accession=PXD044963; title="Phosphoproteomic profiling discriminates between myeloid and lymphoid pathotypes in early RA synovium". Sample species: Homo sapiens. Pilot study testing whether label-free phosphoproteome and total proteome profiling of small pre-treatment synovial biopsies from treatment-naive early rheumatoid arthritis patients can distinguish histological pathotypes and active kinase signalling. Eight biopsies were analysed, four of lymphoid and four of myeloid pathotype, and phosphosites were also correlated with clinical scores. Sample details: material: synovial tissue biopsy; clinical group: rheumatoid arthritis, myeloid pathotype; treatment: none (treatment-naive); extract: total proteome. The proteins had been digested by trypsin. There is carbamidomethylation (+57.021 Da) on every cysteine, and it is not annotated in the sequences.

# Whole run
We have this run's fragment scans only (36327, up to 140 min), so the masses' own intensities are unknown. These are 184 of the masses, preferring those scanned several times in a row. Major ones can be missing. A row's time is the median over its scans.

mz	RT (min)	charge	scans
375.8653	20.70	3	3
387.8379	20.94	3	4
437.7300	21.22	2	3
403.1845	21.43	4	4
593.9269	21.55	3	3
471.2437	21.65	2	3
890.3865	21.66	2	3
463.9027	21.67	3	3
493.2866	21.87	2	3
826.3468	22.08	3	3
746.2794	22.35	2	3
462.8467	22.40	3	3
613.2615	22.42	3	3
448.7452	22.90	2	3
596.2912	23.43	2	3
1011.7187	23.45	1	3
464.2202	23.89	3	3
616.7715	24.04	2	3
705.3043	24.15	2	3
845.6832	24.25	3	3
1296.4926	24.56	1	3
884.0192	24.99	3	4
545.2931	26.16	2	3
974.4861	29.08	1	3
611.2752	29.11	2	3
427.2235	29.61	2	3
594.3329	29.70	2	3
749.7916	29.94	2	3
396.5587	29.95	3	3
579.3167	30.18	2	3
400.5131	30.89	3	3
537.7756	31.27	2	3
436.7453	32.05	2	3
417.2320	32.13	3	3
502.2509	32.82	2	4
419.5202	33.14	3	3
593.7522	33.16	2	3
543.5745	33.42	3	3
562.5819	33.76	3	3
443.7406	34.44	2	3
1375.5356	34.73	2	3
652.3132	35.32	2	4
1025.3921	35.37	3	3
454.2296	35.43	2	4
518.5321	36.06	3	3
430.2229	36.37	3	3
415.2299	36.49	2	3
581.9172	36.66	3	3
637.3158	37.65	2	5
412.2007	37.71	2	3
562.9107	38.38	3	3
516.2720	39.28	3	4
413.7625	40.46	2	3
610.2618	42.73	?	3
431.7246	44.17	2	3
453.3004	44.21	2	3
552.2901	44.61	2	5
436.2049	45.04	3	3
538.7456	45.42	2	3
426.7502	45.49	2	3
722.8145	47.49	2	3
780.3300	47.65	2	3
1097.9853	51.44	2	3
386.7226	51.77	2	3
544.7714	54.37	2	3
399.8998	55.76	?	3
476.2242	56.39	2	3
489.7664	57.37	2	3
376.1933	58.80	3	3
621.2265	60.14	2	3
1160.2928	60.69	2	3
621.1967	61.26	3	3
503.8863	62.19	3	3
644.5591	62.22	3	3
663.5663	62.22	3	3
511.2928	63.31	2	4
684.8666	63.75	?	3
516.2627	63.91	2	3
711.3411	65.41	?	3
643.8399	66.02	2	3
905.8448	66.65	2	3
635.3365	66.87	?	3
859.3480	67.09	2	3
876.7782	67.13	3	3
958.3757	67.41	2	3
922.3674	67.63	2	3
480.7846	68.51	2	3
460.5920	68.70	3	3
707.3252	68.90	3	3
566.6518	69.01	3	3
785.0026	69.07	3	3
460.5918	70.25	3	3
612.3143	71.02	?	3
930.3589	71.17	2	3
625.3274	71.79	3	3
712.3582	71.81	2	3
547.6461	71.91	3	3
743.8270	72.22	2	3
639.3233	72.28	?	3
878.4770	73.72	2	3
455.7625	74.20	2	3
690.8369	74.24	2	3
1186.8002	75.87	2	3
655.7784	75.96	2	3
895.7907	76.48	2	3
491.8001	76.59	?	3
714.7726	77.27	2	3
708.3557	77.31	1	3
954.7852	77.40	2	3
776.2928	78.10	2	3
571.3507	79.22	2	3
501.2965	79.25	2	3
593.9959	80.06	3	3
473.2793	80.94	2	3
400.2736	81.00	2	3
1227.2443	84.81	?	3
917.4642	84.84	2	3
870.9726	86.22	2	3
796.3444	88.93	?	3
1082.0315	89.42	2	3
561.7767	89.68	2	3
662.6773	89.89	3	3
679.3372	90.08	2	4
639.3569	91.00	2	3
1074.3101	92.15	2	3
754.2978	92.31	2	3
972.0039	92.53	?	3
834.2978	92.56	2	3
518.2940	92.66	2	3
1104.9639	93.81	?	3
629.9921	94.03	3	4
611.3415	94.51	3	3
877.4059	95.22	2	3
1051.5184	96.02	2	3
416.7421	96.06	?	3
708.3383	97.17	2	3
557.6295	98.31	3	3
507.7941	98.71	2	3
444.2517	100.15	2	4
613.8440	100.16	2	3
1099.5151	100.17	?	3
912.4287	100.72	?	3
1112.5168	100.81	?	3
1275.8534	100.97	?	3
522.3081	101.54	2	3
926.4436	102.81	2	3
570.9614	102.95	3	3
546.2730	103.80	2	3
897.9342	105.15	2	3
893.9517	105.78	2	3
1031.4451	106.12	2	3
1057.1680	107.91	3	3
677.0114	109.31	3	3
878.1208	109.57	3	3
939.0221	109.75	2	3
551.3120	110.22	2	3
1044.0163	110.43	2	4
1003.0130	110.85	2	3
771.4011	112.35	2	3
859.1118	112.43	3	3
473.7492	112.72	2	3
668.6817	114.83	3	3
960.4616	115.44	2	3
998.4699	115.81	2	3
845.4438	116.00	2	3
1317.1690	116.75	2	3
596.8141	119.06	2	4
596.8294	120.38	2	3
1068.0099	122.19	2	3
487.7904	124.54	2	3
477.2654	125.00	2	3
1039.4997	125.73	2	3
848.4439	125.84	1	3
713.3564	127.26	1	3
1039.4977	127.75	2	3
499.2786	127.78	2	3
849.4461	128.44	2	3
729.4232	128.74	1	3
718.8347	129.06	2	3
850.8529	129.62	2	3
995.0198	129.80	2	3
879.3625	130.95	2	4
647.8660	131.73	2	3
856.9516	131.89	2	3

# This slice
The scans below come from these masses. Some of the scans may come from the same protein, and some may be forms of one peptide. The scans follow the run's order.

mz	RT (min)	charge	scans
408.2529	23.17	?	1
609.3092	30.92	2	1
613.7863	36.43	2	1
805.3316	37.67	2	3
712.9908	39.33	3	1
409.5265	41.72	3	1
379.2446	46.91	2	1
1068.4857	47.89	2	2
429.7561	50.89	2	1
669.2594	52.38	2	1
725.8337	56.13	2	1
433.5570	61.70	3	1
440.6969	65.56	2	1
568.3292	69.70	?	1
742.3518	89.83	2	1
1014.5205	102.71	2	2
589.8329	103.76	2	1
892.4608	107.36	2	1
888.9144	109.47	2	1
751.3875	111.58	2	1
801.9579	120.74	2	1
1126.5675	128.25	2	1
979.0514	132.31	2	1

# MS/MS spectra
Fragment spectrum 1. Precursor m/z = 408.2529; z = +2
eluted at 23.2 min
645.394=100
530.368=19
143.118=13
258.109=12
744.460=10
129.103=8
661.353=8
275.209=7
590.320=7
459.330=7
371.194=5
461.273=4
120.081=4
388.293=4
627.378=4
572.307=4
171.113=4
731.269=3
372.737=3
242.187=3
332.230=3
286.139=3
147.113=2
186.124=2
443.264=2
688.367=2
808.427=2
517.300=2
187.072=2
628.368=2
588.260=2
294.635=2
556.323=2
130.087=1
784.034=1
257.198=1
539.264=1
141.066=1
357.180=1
Top hit: AVDAALKK
Match confidence: 0.99
Not ruled out: none
Fragment ions:
y6	645.39
y5	530.37
a2	143.12
int. DAA	258.11
y7	744.46
y1-H2O	129.10
y2	275.21
y4	459.33
int. DAAL	371.19
y3	388.29
y6-H2O	627.38
b2	171.11
y7++	372.74
int. LK	242.19
b3	286.14
y1	147.11
int. DA	187.07
y6-NH3	628.37
y1-NH3	130.09
y2-H2O	257.20
b4	357.18

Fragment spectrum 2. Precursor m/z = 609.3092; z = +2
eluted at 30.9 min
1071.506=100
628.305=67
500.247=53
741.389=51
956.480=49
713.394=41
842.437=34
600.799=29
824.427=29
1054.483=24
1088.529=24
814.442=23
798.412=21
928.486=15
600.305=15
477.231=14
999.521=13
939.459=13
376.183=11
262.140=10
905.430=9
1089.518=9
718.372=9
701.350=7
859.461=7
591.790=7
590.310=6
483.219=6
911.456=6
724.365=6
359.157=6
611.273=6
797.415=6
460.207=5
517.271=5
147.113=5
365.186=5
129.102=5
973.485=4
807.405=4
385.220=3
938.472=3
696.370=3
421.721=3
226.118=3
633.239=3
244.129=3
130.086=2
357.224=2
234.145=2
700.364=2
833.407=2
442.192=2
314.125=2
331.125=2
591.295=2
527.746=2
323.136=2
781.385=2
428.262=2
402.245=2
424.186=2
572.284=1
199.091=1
Top hit: RQ(deam)VDQLTNDK
Match confidence: 0.98
Not ruled out: none
Fragment ions:
b9	1071.51
b5	628.31
b4	500.25
b6	741.39
b8	956.48
a6	713.39
b7	842.44
precursor-NH3++	600.80
b7-H2O	824.43
b9-NH3	1054.48
a7	814.44
a8	928.49
precursor-H2O++	600.31
y4	477.23
b8-NH3	939.46
y3	376.18
y2	262.14
y6	718.37
y6-NH3	701.35
y5	590.31
b4-NH3	483.22
b6-NH3	724.37
y3-NH3	359.16
b5-NH3	611.27
y4-NH3	460.21
y1	147.11
y1-H2O	129.10
b3	385.22
b8-H2O	938.47
b7++	421.72
y2-H2O	244.13
y1-NH3	130.09
a3	357.22
y6-H2O	700.36
y7	833.41
int. TND	331.13
b9-NH3++	527.75

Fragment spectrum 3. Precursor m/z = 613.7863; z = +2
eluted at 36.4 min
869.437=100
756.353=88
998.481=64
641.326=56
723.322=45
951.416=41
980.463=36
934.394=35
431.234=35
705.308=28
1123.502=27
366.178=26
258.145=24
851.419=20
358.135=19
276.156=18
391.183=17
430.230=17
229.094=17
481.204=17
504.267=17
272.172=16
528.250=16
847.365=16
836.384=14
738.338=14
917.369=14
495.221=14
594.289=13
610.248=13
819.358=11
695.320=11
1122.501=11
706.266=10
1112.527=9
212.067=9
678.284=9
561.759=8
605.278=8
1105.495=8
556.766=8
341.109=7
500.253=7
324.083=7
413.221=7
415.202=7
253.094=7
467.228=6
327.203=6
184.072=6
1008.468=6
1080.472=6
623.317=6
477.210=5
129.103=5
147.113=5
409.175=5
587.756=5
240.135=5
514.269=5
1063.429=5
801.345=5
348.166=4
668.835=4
Top hit: NNQ(deam)IDHIDEK
Match confidence: 0.99
Not ruled out: none
Fragment ions:
y7	869.44
y6	756.35
y8	998.48
y5	641.33
b8	951.42
y8-H2O	980.46
b8-NH3	934.39
int. IDH	366.18
y2-H2O	258.15
y7-H2O	851.42
b3	358.14
y2	276.16
y3	391.18
b2	229.09
int. DHID	481.20
y4	504.27
b7	836.38
y6-H2O	738.34
int. Q(deam)IDH	495.22
b7-NH3	819.36
y9	1112.53
b2-NH3	212.07
precursor-NH3++	605.28
y9++	556.77
b3-NH3	341.11
int. DH	253.09
y5-H2O	623.32
y1-H2O	129.10
y1	147.11
b9-NH3	1063.43

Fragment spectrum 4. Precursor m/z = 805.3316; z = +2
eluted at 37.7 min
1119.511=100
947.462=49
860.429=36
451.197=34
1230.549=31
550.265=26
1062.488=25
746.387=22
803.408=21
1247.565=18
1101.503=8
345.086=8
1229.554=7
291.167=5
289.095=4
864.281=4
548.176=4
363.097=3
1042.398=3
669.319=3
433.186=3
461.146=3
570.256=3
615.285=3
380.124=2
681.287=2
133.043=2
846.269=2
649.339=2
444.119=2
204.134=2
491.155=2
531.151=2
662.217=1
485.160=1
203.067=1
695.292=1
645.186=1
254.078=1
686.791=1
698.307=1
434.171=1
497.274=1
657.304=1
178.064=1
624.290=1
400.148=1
Top hit: DSCQGDSGGPVVCSGK
Match confidence: 0.99
Not ruled out: none
Fragment ions:
y12	1119.51
y10	947.46
y9	860.43
y4	451.20
y13-NH3	1230.55
y5	550.27
y11	1062.49
y7	746.39
y8	803.41
y13	1247.57
y12-H2O	1101.50
b3-H2O	345.09
y13-H2O	1229.55
y3	291.17
int. CQ	289.10
b9	864.28
b5	548.18
b3	363.10
b11-H2O	1042.40
y4-H2O	433.19
int. CQGD	461.15
y13-H2O++	615.29
imm(C(cam))	133.04
b9-H2O	846.27
y6	649.34
y2	204.13
b4	491.16
b5-NH3	531.15
b2	203.07
y14-H2O++	695.29
y4-NH3	434.17
y13++	624.29

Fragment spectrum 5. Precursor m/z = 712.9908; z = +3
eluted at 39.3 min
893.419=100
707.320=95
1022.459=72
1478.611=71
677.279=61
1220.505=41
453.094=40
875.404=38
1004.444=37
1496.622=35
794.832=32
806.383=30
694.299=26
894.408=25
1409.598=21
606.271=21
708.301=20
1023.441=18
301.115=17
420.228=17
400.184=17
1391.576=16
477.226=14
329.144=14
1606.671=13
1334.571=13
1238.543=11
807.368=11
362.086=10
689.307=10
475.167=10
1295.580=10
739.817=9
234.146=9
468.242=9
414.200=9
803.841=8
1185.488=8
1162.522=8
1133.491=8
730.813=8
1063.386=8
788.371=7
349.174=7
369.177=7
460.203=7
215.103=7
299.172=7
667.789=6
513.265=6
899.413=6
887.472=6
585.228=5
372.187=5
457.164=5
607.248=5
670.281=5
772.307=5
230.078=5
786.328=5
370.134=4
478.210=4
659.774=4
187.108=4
Top hit: VDNALQSGNSQ(deam)ESVTEQDSK
Match confidence: 0.70
Not ruled out: VDNALQSGN(deam)SQESVTEQDSK [0.15]; VDNALQSGNSQESVTEQDSK via the M+1 peak [0.05]
Fragment ions for the first candidate:
y8	893.42
y6	707.32
y9	1022.46
y14-H2O	1478.61
y11-H2O	1220.51
y8-H2O	875.40
y9-H2O	1004.44
y14	1496.62
y7	806.38
y13	1409.60
y5	606.27
int. DNA	301.12
b4	400.18
y13-H2O	1391.58
y4	477.23
b3	329.14
y15-H2O	1606.67
y12-H2O	1334.57
y11	1238.54
y6-H2O	689.31
y14-H2O++	739.82
y2	234.15
int. DNAL	414.20
y15-H2O++	803.84
y10-H2O	1133.49
y7-H2O	788.37
y3	349.17
y4-NH3	460.20
b2	215.10
int. NAL	299.17
y12-H2O++	667.79
b5	513.27
b9	899.41
a4	372.19
int. DN	230.08
a2	187.11

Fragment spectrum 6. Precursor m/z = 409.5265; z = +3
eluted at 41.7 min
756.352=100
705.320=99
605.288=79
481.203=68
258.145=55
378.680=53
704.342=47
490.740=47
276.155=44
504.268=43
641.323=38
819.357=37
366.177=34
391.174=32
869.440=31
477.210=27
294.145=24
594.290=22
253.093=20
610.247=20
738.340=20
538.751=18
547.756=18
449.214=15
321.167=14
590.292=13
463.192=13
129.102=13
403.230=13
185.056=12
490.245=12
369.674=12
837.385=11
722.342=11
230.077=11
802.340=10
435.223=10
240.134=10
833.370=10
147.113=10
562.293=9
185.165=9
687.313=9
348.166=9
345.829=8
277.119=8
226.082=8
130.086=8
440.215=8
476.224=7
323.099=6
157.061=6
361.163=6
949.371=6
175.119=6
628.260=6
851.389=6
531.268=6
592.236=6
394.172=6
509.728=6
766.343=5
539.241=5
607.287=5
Same neutral mass as scan 3, at another charge, but 5 min later. A modification may sit on another residue here, which would move the fragments between the two sites. Recurring here: that scan's y1, y2, y4, y5, y6 and y7.
Top hit: NN(deam)QIDHIDEK
Match confidence: 0.70
Not ruled out: N(deam)NQIDHIDEK [0.25]
Positional isomers that this scan does not fully resolve.
Fragment ions for the first candidate:
y6	756.35
int. DHID	481.20
y2-H2O	258.15
y6++	378.68
y8-NH3++	490.74
y2	276.16
y4	504.27
y5	641.32
b7-NH3	819.36
int. IDH	366.18
y7	869.44
int. DH	253.09
y6-H2O	738.34
y9-H2O++	547.76
y5++	321.17
y1-H2O	129.10
y8-H2O++	490.25
y6-H2O++	369.67
b2	230.08
y7++	435.22
y1	147.11
y1-NH3	130.09

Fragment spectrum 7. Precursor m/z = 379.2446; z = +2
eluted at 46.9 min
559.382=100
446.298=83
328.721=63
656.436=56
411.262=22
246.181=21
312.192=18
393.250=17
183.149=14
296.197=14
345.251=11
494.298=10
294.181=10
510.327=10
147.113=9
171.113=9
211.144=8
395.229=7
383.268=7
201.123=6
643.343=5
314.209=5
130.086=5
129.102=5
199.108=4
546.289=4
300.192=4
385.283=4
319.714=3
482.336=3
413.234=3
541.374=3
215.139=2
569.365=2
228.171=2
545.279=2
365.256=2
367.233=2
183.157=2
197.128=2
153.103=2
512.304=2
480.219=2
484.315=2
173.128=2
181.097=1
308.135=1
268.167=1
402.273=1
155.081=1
Top hit: TPITVVK
Match confidence: 0.99
Not ruled out: none
Fragment ions:
y5	559.38
y4	446.30
y6++	328.72
y6	656.44
int. PITV	411.26
y2	246.18
b3	312.19
int. PI-CO	183.15
int. ITV-H2O	296.20
y3	345.25
b5-H2O	494.30
b3-H2O	294.18
int. PITVV	510.33
y1	147.11
a2	171.11
int. PI	211.14
b4-H2O	395.23
int. TV	201.12
int. ITV	314.21
y1-NH3	130.09
y1-H2O	129.10
b2	199.11
int. TVV	300.19
y6-H2O++	319.71
y5-H2O	541.37
y4-NH3++	215.14
y2-H2O	228.17
b5	512.30
a5	484.32
int. TV-CO	173.13
b2-H2O	181.10

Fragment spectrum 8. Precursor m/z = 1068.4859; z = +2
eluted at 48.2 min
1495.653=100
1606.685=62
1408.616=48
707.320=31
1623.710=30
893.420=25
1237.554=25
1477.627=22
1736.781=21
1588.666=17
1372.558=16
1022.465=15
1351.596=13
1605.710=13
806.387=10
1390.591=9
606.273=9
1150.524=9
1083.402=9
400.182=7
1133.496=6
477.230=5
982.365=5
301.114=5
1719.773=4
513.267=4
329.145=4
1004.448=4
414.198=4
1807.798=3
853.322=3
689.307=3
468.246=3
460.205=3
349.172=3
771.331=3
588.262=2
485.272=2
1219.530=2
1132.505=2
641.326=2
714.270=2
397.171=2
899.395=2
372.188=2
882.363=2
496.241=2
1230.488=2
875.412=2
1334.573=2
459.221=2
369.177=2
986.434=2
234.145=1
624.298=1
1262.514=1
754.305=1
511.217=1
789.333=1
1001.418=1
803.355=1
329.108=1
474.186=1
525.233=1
Top hit: VDNALQSGNSQESVTEQDSK
Match confidence: 0.99
Not ruled out: none
Fragment ions:
y14	1495.65
y15-NH3	1606.69
y13	1408.62
y6	707.32
y15	1623.71
y8	893.42
y11	1237.55
y14-H2O	1477.63
y16	1736.78
y9	1022.47
y12	1351.60
y15-H2O	1605.71
y7	806.39
y5	606.27
y10	1150.52
b4	400.18
y10-NH3	1133.50
y4	477.23
int. DNA	301.11
y16-NH3	1719.77
b5	513.27
b3	329.15
y9-H2O	1004.45
int. DNAL	414.20
y6-H2O	689.31
y4-NH3	460.21
y3	349.17
y5-H2O	588.26
a5	485.27
y10-H2O	1132.51
b6	641.33
a4	372.19
b5-NH3	496.24
y8-H2O	875.41
y12-NH3	1334.57
y4-H2O	459.22
y2	234.15
b6-NH3	624.30
y15-H2O++	803.36
int. TEQD	474.19

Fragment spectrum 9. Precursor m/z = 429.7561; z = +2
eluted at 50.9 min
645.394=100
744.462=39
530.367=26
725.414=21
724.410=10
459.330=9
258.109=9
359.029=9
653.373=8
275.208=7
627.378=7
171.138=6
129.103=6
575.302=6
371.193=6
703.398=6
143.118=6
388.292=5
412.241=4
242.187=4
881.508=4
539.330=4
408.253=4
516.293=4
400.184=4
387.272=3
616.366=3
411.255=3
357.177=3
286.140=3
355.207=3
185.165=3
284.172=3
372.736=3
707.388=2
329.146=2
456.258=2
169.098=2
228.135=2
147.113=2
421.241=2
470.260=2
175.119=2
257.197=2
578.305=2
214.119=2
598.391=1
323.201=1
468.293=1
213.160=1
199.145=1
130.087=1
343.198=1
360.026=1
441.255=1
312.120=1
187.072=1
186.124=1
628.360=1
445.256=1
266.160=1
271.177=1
Relative to scan 1, the neutral mass is about 43.01 Da heavier. The peaks in common include that scan's y1, y2, y3, y4, y5, y6, y7 and y7++. Moved by the same mass: that scan's b2 to 214.12, b3 to 329.15, b4 to 400.18.
Top hit: (carb)-AVDAALKK
Match confidence: 0.80
Not ruled out: other [0.20]
Fragment ions:
y6	645.39
y7	744.46
y5	530.37
y4	459.33
int. DAA	258.11
y2	275.21
y6-H2O	627.38
y1-H2O	129.10
int. DAAL	371.19
y3	388.29
int. LK	242.19
b4	400.18
int. VDAA	357.18
int. VDA	286.14
y7++	372.74
b3	329.15
y1	147.11
precursor-NH3++	421.24
y2-H2O	257.20
b2	214.12
y6++	323.20
y1-NH3	130.09
int. DA	187.07
a2	186.12

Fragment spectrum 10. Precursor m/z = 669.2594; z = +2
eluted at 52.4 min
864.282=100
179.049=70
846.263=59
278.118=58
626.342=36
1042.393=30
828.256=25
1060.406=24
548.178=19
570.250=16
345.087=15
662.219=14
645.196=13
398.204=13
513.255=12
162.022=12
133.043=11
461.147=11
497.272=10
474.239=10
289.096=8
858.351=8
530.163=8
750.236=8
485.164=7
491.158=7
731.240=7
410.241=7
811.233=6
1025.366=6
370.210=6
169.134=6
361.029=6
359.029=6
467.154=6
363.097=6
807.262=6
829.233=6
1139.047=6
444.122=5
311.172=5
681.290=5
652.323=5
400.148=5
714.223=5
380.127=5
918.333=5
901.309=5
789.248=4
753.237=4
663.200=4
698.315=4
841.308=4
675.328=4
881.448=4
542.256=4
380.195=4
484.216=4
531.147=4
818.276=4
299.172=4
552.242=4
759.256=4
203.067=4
Against scan 4, the neutral mass is about 272.14 Da lighter. Recurring here: that scan's b2, b3, b4, b5 and b9. Shifted by that mass: scan 4's y4 to 179.05 (y1 here), y5 to 278.12 (y2 here), y7 to 474.24 (y4 here).
Top hit: DSCQGDSGGPVVC
Match confidence: 0.99
Not ruled out: none
Fragment ions:
b9	864.28
y1	179.05
b9-H2O	846.26
y2	278.12
b11-H2O	1042.39
b11	1060.41
b5	548.18
b3-H2O	345.09
b6-H2O	645.20
imm(C(cam))	133.04
int. CQGD	461.15
y4	474.24
int. CQ	289.10
b5-H2O	530.16
b7	750.24
b4	491.16
b3	363.10
b8	807.26
int. GGPV	311.17
b8-H2O	789.25
b6	663.20
b5-NH3	531.15
b2	203.07

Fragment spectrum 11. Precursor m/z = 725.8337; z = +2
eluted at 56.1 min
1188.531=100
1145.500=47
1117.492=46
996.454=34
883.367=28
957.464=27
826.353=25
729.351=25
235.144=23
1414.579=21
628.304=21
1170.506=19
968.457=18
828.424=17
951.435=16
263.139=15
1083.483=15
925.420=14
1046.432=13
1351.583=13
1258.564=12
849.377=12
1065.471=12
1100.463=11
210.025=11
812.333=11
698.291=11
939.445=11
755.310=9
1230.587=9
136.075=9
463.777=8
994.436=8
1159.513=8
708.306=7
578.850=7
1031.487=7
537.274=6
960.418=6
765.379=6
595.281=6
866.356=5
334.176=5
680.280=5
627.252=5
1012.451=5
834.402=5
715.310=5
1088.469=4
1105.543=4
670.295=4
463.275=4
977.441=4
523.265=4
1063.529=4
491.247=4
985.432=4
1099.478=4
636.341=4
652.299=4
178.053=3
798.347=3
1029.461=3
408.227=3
Top hit: VYACEVTHQGLSS
Match confidence: 0.99
Not ruled out: none
Fragment ions:
y11	1188.53
b10	1145.50
y10	1117.49
y9	957.46
y7	729.35
a2	235.14
y6	628.30
y11-H2O	1170.51
y8	828.42
b2	263.14
y12	1351.58
y10-NH3	1100.46
y9-H2O	939.45
imm(Y)	136.08
b8	960.42
b3	334.18
b9	1088.47
y5	491.25
y10-H2O	1099.48

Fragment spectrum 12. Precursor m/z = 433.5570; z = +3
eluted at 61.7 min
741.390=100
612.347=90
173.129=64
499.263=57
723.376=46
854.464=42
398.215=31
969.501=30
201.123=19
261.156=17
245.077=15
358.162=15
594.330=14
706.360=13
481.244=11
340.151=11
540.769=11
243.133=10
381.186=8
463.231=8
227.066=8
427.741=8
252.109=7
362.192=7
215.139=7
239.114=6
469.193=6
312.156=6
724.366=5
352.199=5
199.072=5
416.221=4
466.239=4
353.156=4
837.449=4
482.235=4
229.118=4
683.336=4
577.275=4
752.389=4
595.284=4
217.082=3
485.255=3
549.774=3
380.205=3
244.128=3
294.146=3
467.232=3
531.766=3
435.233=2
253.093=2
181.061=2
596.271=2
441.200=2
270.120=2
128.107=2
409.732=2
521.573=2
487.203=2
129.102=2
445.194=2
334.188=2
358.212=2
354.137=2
Top hit: SLEDLQ(deam)LTHNK
Match confidence: 0.99
Not ruled out: none
Fragment ions:
y6	741.39
y5	612.35
a2	173.13
y4	499.26
y6-H2O	723.38
y3	398.22
y8	969.50
b2	201.12
y2	261.16
int. ED	245.08
int. LED	358.16
y5-H2O	594.33
int. Q(deam)LTH	481.24
int. LED-H2O	340.15
y9-H2O++	540.77
int. LE	243.13
y3-NH3	381.19
int. ED-H2O	227.07
y7++	427.74
int. HN	252.11
y6-H2O++	362.19
int. LT	215.14
int. TH	239.11
b3-H2O	312.16
y6-NH3	724.37
int. LTH	352.20
int. LTHN	466.24
int. THN	353.16
y7-NH3	837.45
y4-NH3	482.24
int. DL	229.12
int. ED-CO	217.08
y8++	485.26
y9++	549.77
y3-H2O	380.21
y2-NH3	244.13
int. EDLQ(deam)	487.20
y1-H2O	129.10
b4	445.19
int. LTH-H2O	334.19

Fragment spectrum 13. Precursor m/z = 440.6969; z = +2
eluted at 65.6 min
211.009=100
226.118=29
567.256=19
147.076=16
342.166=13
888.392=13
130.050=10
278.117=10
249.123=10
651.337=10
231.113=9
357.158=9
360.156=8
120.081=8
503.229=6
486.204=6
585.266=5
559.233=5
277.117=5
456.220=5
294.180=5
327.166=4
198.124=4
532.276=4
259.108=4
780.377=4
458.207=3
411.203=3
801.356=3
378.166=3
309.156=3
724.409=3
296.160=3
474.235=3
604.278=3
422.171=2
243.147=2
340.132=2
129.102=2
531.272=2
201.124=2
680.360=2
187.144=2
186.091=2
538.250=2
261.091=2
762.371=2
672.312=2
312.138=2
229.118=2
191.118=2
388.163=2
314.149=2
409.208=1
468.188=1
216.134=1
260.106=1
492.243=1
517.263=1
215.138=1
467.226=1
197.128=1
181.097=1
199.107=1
Top hit: EFTPQMQ
Match confidence: 0.90
Not ruled out: none
Fragment ions:
y1	147.08
y1-NH3	130.05
y2	278.12
a2	249.12
int. PQM	357.16
b3-H2O	360.16
imm(F)	120.08
y4	503.23
y4-NH3	486.20
b5-H2O	585.27
b2	277.12
int. TPQ	327.17
b2-H2O	259.11
int. TPQM	458.21
b3	378.17
int. TPQ-H2O	309.16
int. FTPQ	474.24
y5	604.28
y2-NH3	261.09
y3-H2O	388.16
y2-H2O	260.11

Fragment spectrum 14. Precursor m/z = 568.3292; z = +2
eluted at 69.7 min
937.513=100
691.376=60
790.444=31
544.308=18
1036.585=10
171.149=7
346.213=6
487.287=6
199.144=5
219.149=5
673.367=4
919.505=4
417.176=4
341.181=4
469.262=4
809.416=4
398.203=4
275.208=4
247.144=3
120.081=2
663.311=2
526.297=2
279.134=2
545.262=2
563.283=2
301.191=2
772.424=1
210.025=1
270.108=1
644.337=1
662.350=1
Top hit: VVFVFGPDKK
Match confidence: 0.99
Not ruled out: none
Fragment ions:
y8	937.51
y6	691.38
y7	790.44
y5	544.31
y9	1036.59
a2	171.15
b3	346.21
y4	487.29
b2	199.14
int. VF-CO	219.15
y6-H2O	673.37
y8-H2O	919.51
int. FGPD	417.18
int. PDK	341.18
y8++	469.26
int. GPDK	398.20
y2	275.21
int. VF	247.14
imm(F)	120.08
y5-H2O	526.30
int. GPD	270.11

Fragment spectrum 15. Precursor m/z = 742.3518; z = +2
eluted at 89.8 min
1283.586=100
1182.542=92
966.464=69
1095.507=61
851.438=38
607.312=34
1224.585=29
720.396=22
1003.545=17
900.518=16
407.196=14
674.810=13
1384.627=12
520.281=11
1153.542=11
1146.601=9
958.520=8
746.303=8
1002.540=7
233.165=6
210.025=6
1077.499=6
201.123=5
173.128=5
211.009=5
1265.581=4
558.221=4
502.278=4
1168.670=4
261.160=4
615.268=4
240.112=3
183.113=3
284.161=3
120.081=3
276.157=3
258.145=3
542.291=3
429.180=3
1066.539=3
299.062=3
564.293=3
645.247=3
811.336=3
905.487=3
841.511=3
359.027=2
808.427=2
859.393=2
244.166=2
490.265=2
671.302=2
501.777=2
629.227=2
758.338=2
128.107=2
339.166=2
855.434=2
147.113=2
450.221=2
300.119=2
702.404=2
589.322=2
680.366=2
Top hit: VTTSQ(deam)DMLSIMEK
Match confidence: 0.99
Not ruled out: none
Fragment ions:
y11	1283.59
y10	1182.54
y8	966.46
y9	1095.51
y7	851.44
y5	607.31
y6	720.40
y3	407.20
y12	1384.63
y4	520.28
b7-H2O	746.30
b2	201.12
a2	173.13
y11-H2O	1265.58
b6-H2O	615.27
b2-H2O	183.11
b3-H2O	284.16
y2	276.16
y2-H2O	258.15
b8-H2O	859.39
y1	147.11

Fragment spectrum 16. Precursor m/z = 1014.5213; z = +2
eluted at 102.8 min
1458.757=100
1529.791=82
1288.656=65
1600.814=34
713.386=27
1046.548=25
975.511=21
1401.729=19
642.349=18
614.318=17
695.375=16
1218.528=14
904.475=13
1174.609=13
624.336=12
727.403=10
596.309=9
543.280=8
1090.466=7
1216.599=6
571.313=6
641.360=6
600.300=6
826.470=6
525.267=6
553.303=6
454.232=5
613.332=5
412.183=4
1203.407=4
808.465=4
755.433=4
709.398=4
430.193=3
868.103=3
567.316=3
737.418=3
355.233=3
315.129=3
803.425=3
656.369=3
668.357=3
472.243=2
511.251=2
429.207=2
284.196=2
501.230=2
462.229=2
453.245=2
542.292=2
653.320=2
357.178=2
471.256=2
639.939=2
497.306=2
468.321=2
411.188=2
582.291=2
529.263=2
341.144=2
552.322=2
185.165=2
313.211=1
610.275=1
Top hit: LNEAAAGLNQAATELVQ(deam)ASR
Match confidence: 0.95
Not ruled out: none
Fragment ions:
y14	1458.76
y15	1529.79
y12	1288.66
y16	1600.81
y10	1046.55
y9	975.51
y13	1401.73
y8	904.48
y11	1174.61
int. NEA	315.13
y7	803.43
y6-H2O	656.37
y4	462.23
b3	357.18
b4-NH3	411.19

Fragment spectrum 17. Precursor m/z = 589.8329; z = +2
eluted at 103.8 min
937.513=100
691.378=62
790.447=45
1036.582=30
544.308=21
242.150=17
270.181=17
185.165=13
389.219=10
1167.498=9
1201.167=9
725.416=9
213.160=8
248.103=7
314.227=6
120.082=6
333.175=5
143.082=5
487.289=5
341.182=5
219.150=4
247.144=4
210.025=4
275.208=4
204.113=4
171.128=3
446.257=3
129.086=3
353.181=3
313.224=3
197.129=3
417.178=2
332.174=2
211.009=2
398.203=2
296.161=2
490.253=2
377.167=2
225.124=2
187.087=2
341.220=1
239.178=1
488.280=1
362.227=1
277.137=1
Against scan 14, this peptide measures about 43.01 Da heavier. Shared peaks include that scan's y2, y4, y5, y6, y7, y8 and y9. Shifted by that mass: scan 14's b2 to 242.15, b3 to 389.22.
Top hit: (carb)-VVFVFGPDKK
Match confidence: 0.85
Not ruled out: other [0.15]
Fragment ions:
y8	937.51
y6	691.38
y7	790.45
y9	1036.58
y5	544.31
b2	242.15
b3	389.22
imm(F)	120.08
b1	143.08
y4	487.29
int. PDK	341.18
int. VF-CO	219.15
int. VF	247.14
y2	275.21
int. FGPD	417.18
int. GPDK	398.20

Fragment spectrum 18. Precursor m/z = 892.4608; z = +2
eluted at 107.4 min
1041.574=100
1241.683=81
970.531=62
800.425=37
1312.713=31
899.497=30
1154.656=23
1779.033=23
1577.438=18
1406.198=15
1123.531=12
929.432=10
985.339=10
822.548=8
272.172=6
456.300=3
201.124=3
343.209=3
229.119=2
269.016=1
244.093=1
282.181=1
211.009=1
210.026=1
Top hit: DLDQASLAAVSQQ(deam)LAPR
Match confidence: 0.50
Not ruled out: DLDQASLAAVSQ(deam)QLAPR [0.45]
Positional isomers that this scan does not fully resolve.
Fragment ions for the first candidate:
y10	1041.57
y12	1241.68
y9	970.53
y7	800.43
y13	1312.71
y8	899.50
y11	1154.66
y2	272.17
y4	456.30
a2	201.12
y3	343.21
b2	229.12
int. DQ	244.09
int. LAP	282.18

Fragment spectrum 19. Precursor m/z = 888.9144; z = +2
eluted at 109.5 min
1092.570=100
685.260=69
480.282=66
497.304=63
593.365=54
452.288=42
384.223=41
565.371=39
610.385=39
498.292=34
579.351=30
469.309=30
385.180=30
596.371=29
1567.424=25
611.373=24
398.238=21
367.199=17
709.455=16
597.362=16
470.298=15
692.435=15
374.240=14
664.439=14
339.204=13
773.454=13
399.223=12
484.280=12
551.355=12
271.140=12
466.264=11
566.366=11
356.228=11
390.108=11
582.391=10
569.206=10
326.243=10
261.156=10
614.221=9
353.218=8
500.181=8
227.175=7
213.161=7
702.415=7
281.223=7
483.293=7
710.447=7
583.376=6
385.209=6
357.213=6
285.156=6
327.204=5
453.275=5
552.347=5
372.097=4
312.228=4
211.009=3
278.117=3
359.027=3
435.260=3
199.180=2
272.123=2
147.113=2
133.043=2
Top hit: QLCDN(-nh3)AGFDATNILNK
Match confidence: 0.40
Not ruled out: Q(-nh3)LCDNAGFDATNILNK [0.30]; other [0.30]
Positional isomers that this scan does not fully resolve.
Fragment ions for the first candidate:
y10	1092.57
b6	685.26
y4-NH3	470.30
y3	374.24
y7	773.45
y3-H2O	356.23
y2	261.16
b5	614.22
b4-NH3	500.18
y6	702.42
y3-NH3	357.21
y1	147.11
imm(C(cam))	133.04

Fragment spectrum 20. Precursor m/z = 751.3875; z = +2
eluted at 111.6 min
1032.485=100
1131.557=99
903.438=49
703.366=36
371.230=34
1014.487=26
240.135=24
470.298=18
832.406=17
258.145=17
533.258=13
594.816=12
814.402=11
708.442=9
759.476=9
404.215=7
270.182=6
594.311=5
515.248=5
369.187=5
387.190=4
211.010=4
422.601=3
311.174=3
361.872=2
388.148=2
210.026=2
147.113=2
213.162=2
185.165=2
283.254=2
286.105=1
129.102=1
Top hit: (carb)-TLLVEAEGIEQEK
Match confidence: 0.90
Not ruled out: none
Fragment ions:
y9	1032.49
y10	1131.56
y8	903.44
y6	703.37
b3	371.23
b2-H2O	240.14
b4	470.30
y7	832.41
b2	258.15
y4	533.26
y7-H2O	814.40
y3	404.22
y4-H2O	515.25
y3-NH3	387.19
y1	147.11
int. LV	213.16
int. LV-CO	185.17
y1-H2O	129.10

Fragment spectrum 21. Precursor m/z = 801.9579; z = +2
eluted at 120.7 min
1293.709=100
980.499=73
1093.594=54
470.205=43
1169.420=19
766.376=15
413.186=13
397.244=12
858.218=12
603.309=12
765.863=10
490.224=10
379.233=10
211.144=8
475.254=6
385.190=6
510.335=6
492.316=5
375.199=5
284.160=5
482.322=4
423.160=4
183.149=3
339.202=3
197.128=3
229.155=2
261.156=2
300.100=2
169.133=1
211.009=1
Top hit: LPVSLLTLYLDNNK
Match confidence: 0.99
Not ruled out: none
Fragment ions:
y11	1293.71
y8	980.50
y9	1093.59
y6	766.38
b4	397.24
y5	603.31
y4	490.22
b4-H2O	379.23
b2	211.14
b5	510.34
b5-H2O	492.32
y3	375.20
int. PVS	284.16
a2	183.15
int. PV	197.13
y2	261.16
int. PV-CO	169.13

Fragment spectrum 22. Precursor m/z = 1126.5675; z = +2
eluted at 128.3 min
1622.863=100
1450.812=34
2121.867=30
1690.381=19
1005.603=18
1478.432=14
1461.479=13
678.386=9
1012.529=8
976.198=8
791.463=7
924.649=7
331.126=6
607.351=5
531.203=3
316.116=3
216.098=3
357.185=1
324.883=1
Top hit: SQDAEVGDGTTSVTLLAAEFLK
Match confidence: 0.90
Not ruled out: none
Fragment ions:
y16	1622.86
y14	1450.81
y9	1005.60
y6	678.39
y7	791.46
b3	331.13
y5	607.35
b5	531.20
int. DAE	316.12
b2	216.10

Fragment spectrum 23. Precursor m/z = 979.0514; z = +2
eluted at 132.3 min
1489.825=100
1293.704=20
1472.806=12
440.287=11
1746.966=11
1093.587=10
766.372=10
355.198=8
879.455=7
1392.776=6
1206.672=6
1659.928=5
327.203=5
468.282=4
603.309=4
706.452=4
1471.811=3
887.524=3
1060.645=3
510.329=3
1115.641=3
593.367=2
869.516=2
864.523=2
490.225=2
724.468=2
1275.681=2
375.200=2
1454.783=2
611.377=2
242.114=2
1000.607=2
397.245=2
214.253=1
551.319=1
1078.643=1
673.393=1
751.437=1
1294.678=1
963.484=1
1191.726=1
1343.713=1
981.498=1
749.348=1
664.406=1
Relative to scan 21, this peptide measures about 354.19 Da heavier. Shared peaks include scan 21's y3, y4, y5, y6, y9 and y11. Shifted by that mass: scan 21's b4 to 751.44 (b8 here), b5 to 864.52 (b9 here).
Top hit: LPSGLPVSLLTLYLDNNK
Match confidence: 0.99
Not ruled out: none
Fragment ions:
y13	1489.83
y11	1293.70
y13-NH3	1472.81
a5	440.29
y16	1746.97
y9	1093.59
y6	766.37
b4	355.20
y7	879.46
y12	1392.78
y10	1206.67
y15	1659.93
a4	327.20
b5	468.28
y5	603.31
y13-H2O	1471.81
b11-H2O	1060.65
int. PVSLL	510.33
b9	864.52
y4	490.23
y3	375.20
int. PVSLLT	611.38
int. PSG	242.11
int. LPVS	397.25
int. PSGLPV	551.32
b11	1078.64
b8	751.44
y8-NH3	963.48
b12	1191.73
y6-NH3	749.35
b7	664.41

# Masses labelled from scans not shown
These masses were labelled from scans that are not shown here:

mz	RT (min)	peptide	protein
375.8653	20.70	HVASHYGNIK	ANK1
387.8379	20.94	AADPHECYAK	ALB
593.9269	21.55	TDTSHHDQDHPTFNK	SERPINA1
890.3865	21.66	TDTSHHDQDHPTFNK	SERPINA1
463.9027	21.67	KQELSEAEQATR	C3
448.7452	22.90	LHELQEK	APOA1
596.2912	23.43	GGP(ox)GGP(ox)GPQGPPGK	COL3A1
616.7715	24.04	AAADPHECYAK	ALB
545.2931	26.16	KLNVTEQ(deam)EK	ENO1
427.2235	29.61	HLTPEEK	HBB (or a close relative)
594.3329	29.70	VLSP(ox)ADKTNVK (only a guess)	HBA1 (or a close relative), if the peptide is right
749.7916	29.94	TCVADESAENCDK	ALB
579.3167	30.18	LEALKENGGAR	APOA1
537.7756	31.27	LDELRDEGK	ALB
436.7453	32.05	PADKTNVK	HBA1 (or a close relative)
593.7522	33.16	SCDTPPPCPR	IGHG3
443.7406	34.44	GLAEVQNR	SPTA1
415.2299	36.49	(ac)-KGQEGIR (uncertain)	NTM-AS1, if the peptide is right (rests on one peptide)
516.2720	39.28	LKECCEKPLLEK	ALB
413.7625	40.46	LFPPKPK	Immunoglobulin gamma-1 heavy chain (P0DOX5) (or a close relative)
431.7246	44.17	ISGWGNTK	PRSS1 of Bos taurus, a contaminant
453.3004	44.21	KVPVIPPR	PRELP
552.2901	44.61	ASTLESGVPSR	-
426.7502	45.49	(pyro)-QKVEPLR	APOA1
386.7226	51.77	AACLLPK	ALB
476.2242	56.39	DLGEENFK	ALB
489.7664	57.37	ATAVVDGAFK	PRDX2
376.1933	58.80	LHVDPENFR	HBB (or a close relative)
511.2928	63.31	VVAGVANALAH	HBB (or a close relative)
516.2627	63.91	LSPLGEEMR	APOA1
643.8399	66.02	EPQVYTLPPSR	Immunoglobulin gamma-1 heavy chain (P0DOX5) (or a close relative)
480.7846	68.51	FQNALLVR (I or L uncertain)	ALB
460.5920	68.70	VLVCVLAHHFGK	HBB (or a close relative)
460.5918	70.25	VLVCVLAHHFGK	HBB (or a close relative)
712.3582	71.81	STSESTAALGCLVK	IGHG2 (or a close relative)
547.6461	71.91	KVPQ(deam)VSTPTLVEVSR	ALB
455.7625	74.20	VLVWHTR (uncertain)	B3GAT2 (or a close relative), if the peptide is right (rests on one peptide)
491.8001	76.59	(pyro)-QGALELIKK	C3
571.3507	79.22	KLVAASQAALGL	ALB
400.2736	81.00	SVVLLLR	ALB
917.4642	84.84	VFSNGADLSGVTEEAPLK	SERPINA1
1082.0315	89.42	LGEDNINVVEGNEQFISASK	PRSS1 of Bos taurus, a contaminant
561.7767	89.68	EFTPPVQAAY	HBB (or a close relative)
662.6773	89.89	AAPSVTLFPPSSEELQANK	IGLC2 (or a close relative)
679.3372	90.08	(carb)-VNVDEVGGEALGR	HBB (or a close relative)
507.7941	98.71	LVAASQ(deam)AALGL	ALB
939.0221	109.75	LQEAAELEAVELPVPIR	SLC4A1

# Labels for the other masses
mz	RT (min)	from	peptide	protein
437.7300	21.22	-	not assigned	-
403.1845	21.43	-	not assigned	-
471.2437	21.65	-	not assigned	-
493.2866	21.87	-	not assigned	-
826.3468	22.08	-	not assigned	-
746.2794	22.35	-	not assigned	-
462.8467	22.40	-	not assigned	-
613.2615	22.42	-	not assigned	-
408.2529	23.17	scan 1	AVDAALKK	KNG1
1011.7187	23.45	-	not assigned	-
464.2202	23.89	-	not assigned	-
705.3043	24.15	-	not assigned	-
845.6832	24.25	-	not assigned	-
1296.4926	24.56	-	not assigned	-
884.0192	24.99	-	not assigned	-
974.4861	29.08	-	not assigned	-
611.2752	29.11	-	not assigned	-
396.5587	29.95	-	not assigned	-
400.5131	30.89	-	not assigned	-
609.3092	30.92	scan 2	RQ(deam)VDQLTNDK	VIM
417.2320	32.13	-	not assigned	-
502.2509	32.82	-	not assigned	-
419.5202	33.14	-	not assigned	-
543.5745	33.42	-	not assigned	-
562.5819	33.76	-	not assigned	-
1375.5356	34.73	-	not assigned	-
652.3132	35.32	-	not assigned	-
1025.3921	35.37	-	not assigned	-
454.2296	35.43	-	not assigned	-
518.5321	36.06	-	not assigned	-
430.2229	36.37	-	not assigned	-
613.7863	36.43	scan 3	NNQ(deam)IDHIDEK	LUM
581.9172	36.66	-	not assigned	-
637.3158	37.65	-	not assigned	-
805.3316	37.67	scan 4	DSCQGDSGGPVVCSGK	PRSS1 of Bos taurus, a contaminant
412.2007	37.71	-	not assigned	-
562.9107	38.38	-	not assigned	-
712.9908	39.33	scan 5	VDNALQSGNSQ(deam)ESVTEQDSK (modification uncertain)	Immunoglobulin kappa light chain (P0DOX7) (or a close relative)
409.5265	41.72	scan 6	NN(deam)QIDHIDEK (site uncertain)	LUM
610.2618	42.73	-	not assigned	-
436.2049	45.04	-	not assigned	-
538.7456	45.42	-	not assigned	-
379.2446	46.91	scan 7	TPITVVK	GSN
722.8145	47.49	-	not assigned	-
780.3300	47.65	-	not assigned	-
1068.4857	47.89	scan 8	VDNALQSGNSQESVTEQDSK	Immunoglobulin kappa light chain (P0DOX7) (or a close relative)
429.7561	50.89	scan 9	(carb)-AVDAALKK (uncertain)	KNG1, if the peptide is right
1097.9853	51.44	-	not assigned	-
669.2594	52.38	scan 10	DSCQGDSGGPVVC	PRSS1 of Bos taurus (or a close relative), a contaminant
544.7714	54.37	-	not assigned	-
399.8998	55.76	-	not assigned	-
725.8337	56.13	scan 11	VYACEVTHQGLSS	Immunoglobulin kappa light chain (P0DOX7) (or a close relative)
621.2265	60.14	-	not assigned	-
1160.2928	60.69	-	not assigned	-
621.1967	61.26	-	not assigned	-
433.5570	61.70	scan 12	SLEDLQ(deam)LTHNK	LUM
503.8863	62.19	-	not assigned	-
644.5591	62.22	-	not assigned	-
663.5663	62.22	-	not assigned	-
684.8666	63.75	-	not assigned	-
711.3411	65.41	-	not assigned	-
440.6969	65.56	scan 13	EFTPQMQ	HBD (or a close relative)
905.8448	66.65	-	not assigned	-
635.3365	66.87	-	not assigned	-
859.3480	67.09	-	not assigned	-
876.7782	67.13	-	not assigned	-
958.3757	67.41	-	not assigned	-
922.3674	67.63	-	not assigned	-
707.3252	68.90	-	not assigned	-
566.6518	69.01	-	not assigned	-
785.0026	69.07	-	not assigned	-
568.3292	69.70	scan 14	VVFVFGPDKK	PRDX6
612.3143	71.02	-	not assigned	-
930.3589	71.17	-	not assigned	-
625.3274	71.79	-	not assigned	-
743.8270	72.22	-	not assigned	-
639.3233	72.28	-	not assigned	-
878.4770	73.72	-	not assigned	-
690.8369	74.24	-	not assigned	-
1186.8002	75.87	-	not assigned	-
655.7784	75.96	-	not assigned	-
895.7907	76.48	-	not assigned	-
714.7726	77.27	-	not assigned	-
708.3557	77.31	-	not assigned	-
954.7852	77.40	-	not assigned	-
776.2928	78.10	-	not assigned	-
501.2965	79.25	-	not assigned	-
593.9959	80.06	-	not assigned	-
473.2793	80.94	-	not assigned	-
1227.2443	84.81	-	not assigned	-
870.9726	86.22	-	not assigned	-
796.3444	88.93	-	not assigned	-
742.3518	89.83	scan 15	VTTSQ(deam)DMLSIMEK	SERPING1
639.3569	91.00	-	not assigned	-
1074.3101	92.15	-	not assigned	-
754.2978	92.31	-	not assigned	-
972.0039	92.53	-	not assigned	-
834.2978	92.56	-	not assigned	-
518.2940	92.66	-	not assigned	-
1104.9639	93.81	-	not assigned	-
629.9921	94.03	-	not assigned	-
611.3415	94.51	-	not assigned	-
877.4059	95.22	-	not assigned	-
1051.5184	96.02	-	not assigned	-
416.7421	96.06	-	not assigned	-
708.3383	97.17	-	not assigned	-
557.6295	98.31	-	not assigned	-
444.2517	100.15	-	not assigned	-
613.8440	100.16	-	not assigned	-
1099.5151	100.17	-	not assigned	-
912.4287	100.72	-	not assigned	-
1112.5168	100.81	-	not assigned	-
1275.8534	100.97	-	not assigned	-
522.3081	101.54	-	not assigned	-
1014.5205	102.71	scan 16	LNEAAAGLNQAATELVQ(deam)ASR	TLN1
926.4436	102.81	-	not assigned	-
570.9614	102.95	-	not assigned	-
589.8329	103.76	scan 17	(carb)-VVFVFGPDKK	PRDX6
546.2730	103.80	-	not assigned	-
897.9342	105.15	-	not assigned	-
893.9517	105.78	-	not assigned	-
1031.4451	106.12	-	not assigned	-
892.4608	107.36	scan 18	DLDQASLAAVSQQ(deam)LAPR (site uncertain)	TLN1
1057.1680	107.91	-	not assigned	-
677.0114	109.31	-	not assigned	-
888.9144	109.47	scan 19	QLCDN(-nh3)AGFDATNILNK (only a guess)	CCT7, if the peptide is right
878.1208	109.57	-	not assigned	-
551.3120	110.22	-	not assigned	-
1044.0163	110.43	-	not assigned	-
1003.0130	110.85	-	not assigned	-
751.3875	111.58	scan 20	(carb)-TLLVEAEGIEQEK	PZP
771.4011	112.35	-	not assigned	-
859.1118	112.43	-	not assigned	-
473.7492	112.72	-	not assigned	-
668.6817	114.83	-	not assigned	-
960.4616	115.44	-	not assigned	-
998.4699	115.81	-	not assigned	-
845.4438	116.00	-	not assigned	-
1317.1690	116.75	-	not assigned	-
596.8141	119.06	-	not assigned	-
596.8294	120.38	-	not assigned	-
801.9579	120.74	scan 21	LPVSLLTLYLDNNK	LUM
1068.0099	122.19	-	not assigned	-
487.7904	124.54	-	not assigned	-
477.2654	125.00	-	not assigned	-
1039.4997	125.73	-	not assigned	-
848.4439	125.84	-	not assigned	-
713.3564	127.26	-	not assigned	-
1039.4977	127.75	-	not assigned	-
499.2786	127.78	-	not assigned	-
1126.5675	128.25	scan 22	SQDAEVGDGTTSVTLLAAEFLK	CCT7
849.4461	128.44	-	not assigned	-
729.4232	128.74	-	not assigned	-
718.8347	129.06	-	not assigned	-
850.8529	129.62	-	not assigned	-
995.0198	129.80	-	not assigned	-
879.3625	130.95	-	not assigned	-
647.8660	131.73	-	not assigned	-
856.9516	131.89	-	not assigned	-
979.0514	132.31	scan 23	LPSGLPVSLLTLYLDNNK	LUM

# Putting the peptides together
- Scans 3, 6, 12, 21 and 23: 4 peptides of Lumican (LUM, P51884). These scans cover residues 75-84, 138-148 and 199-216 of its 338 residues.
- Scans 4 and 10: 2 peptides of Serine protease 1 (PRSS1, P00760, Bos taurus), a common contaminant. These scans cover residues 194-209 of its 246 residues. 1 of the peptides could also come from a close relative.
- Scans 5, 8 and 11: 2 peptides of Immunoglobulin kappa light chain (P0DOX7). These scans cover residues 150-169 and 191-203 of its 214 residues. Each could also come from a close relative.
- Scans 16 and 18: 2 peptides of Talin-1 (TLN1, Q9Y490). These scans cover residues 1242-1261 and 1674-1690 of its 2541 residues.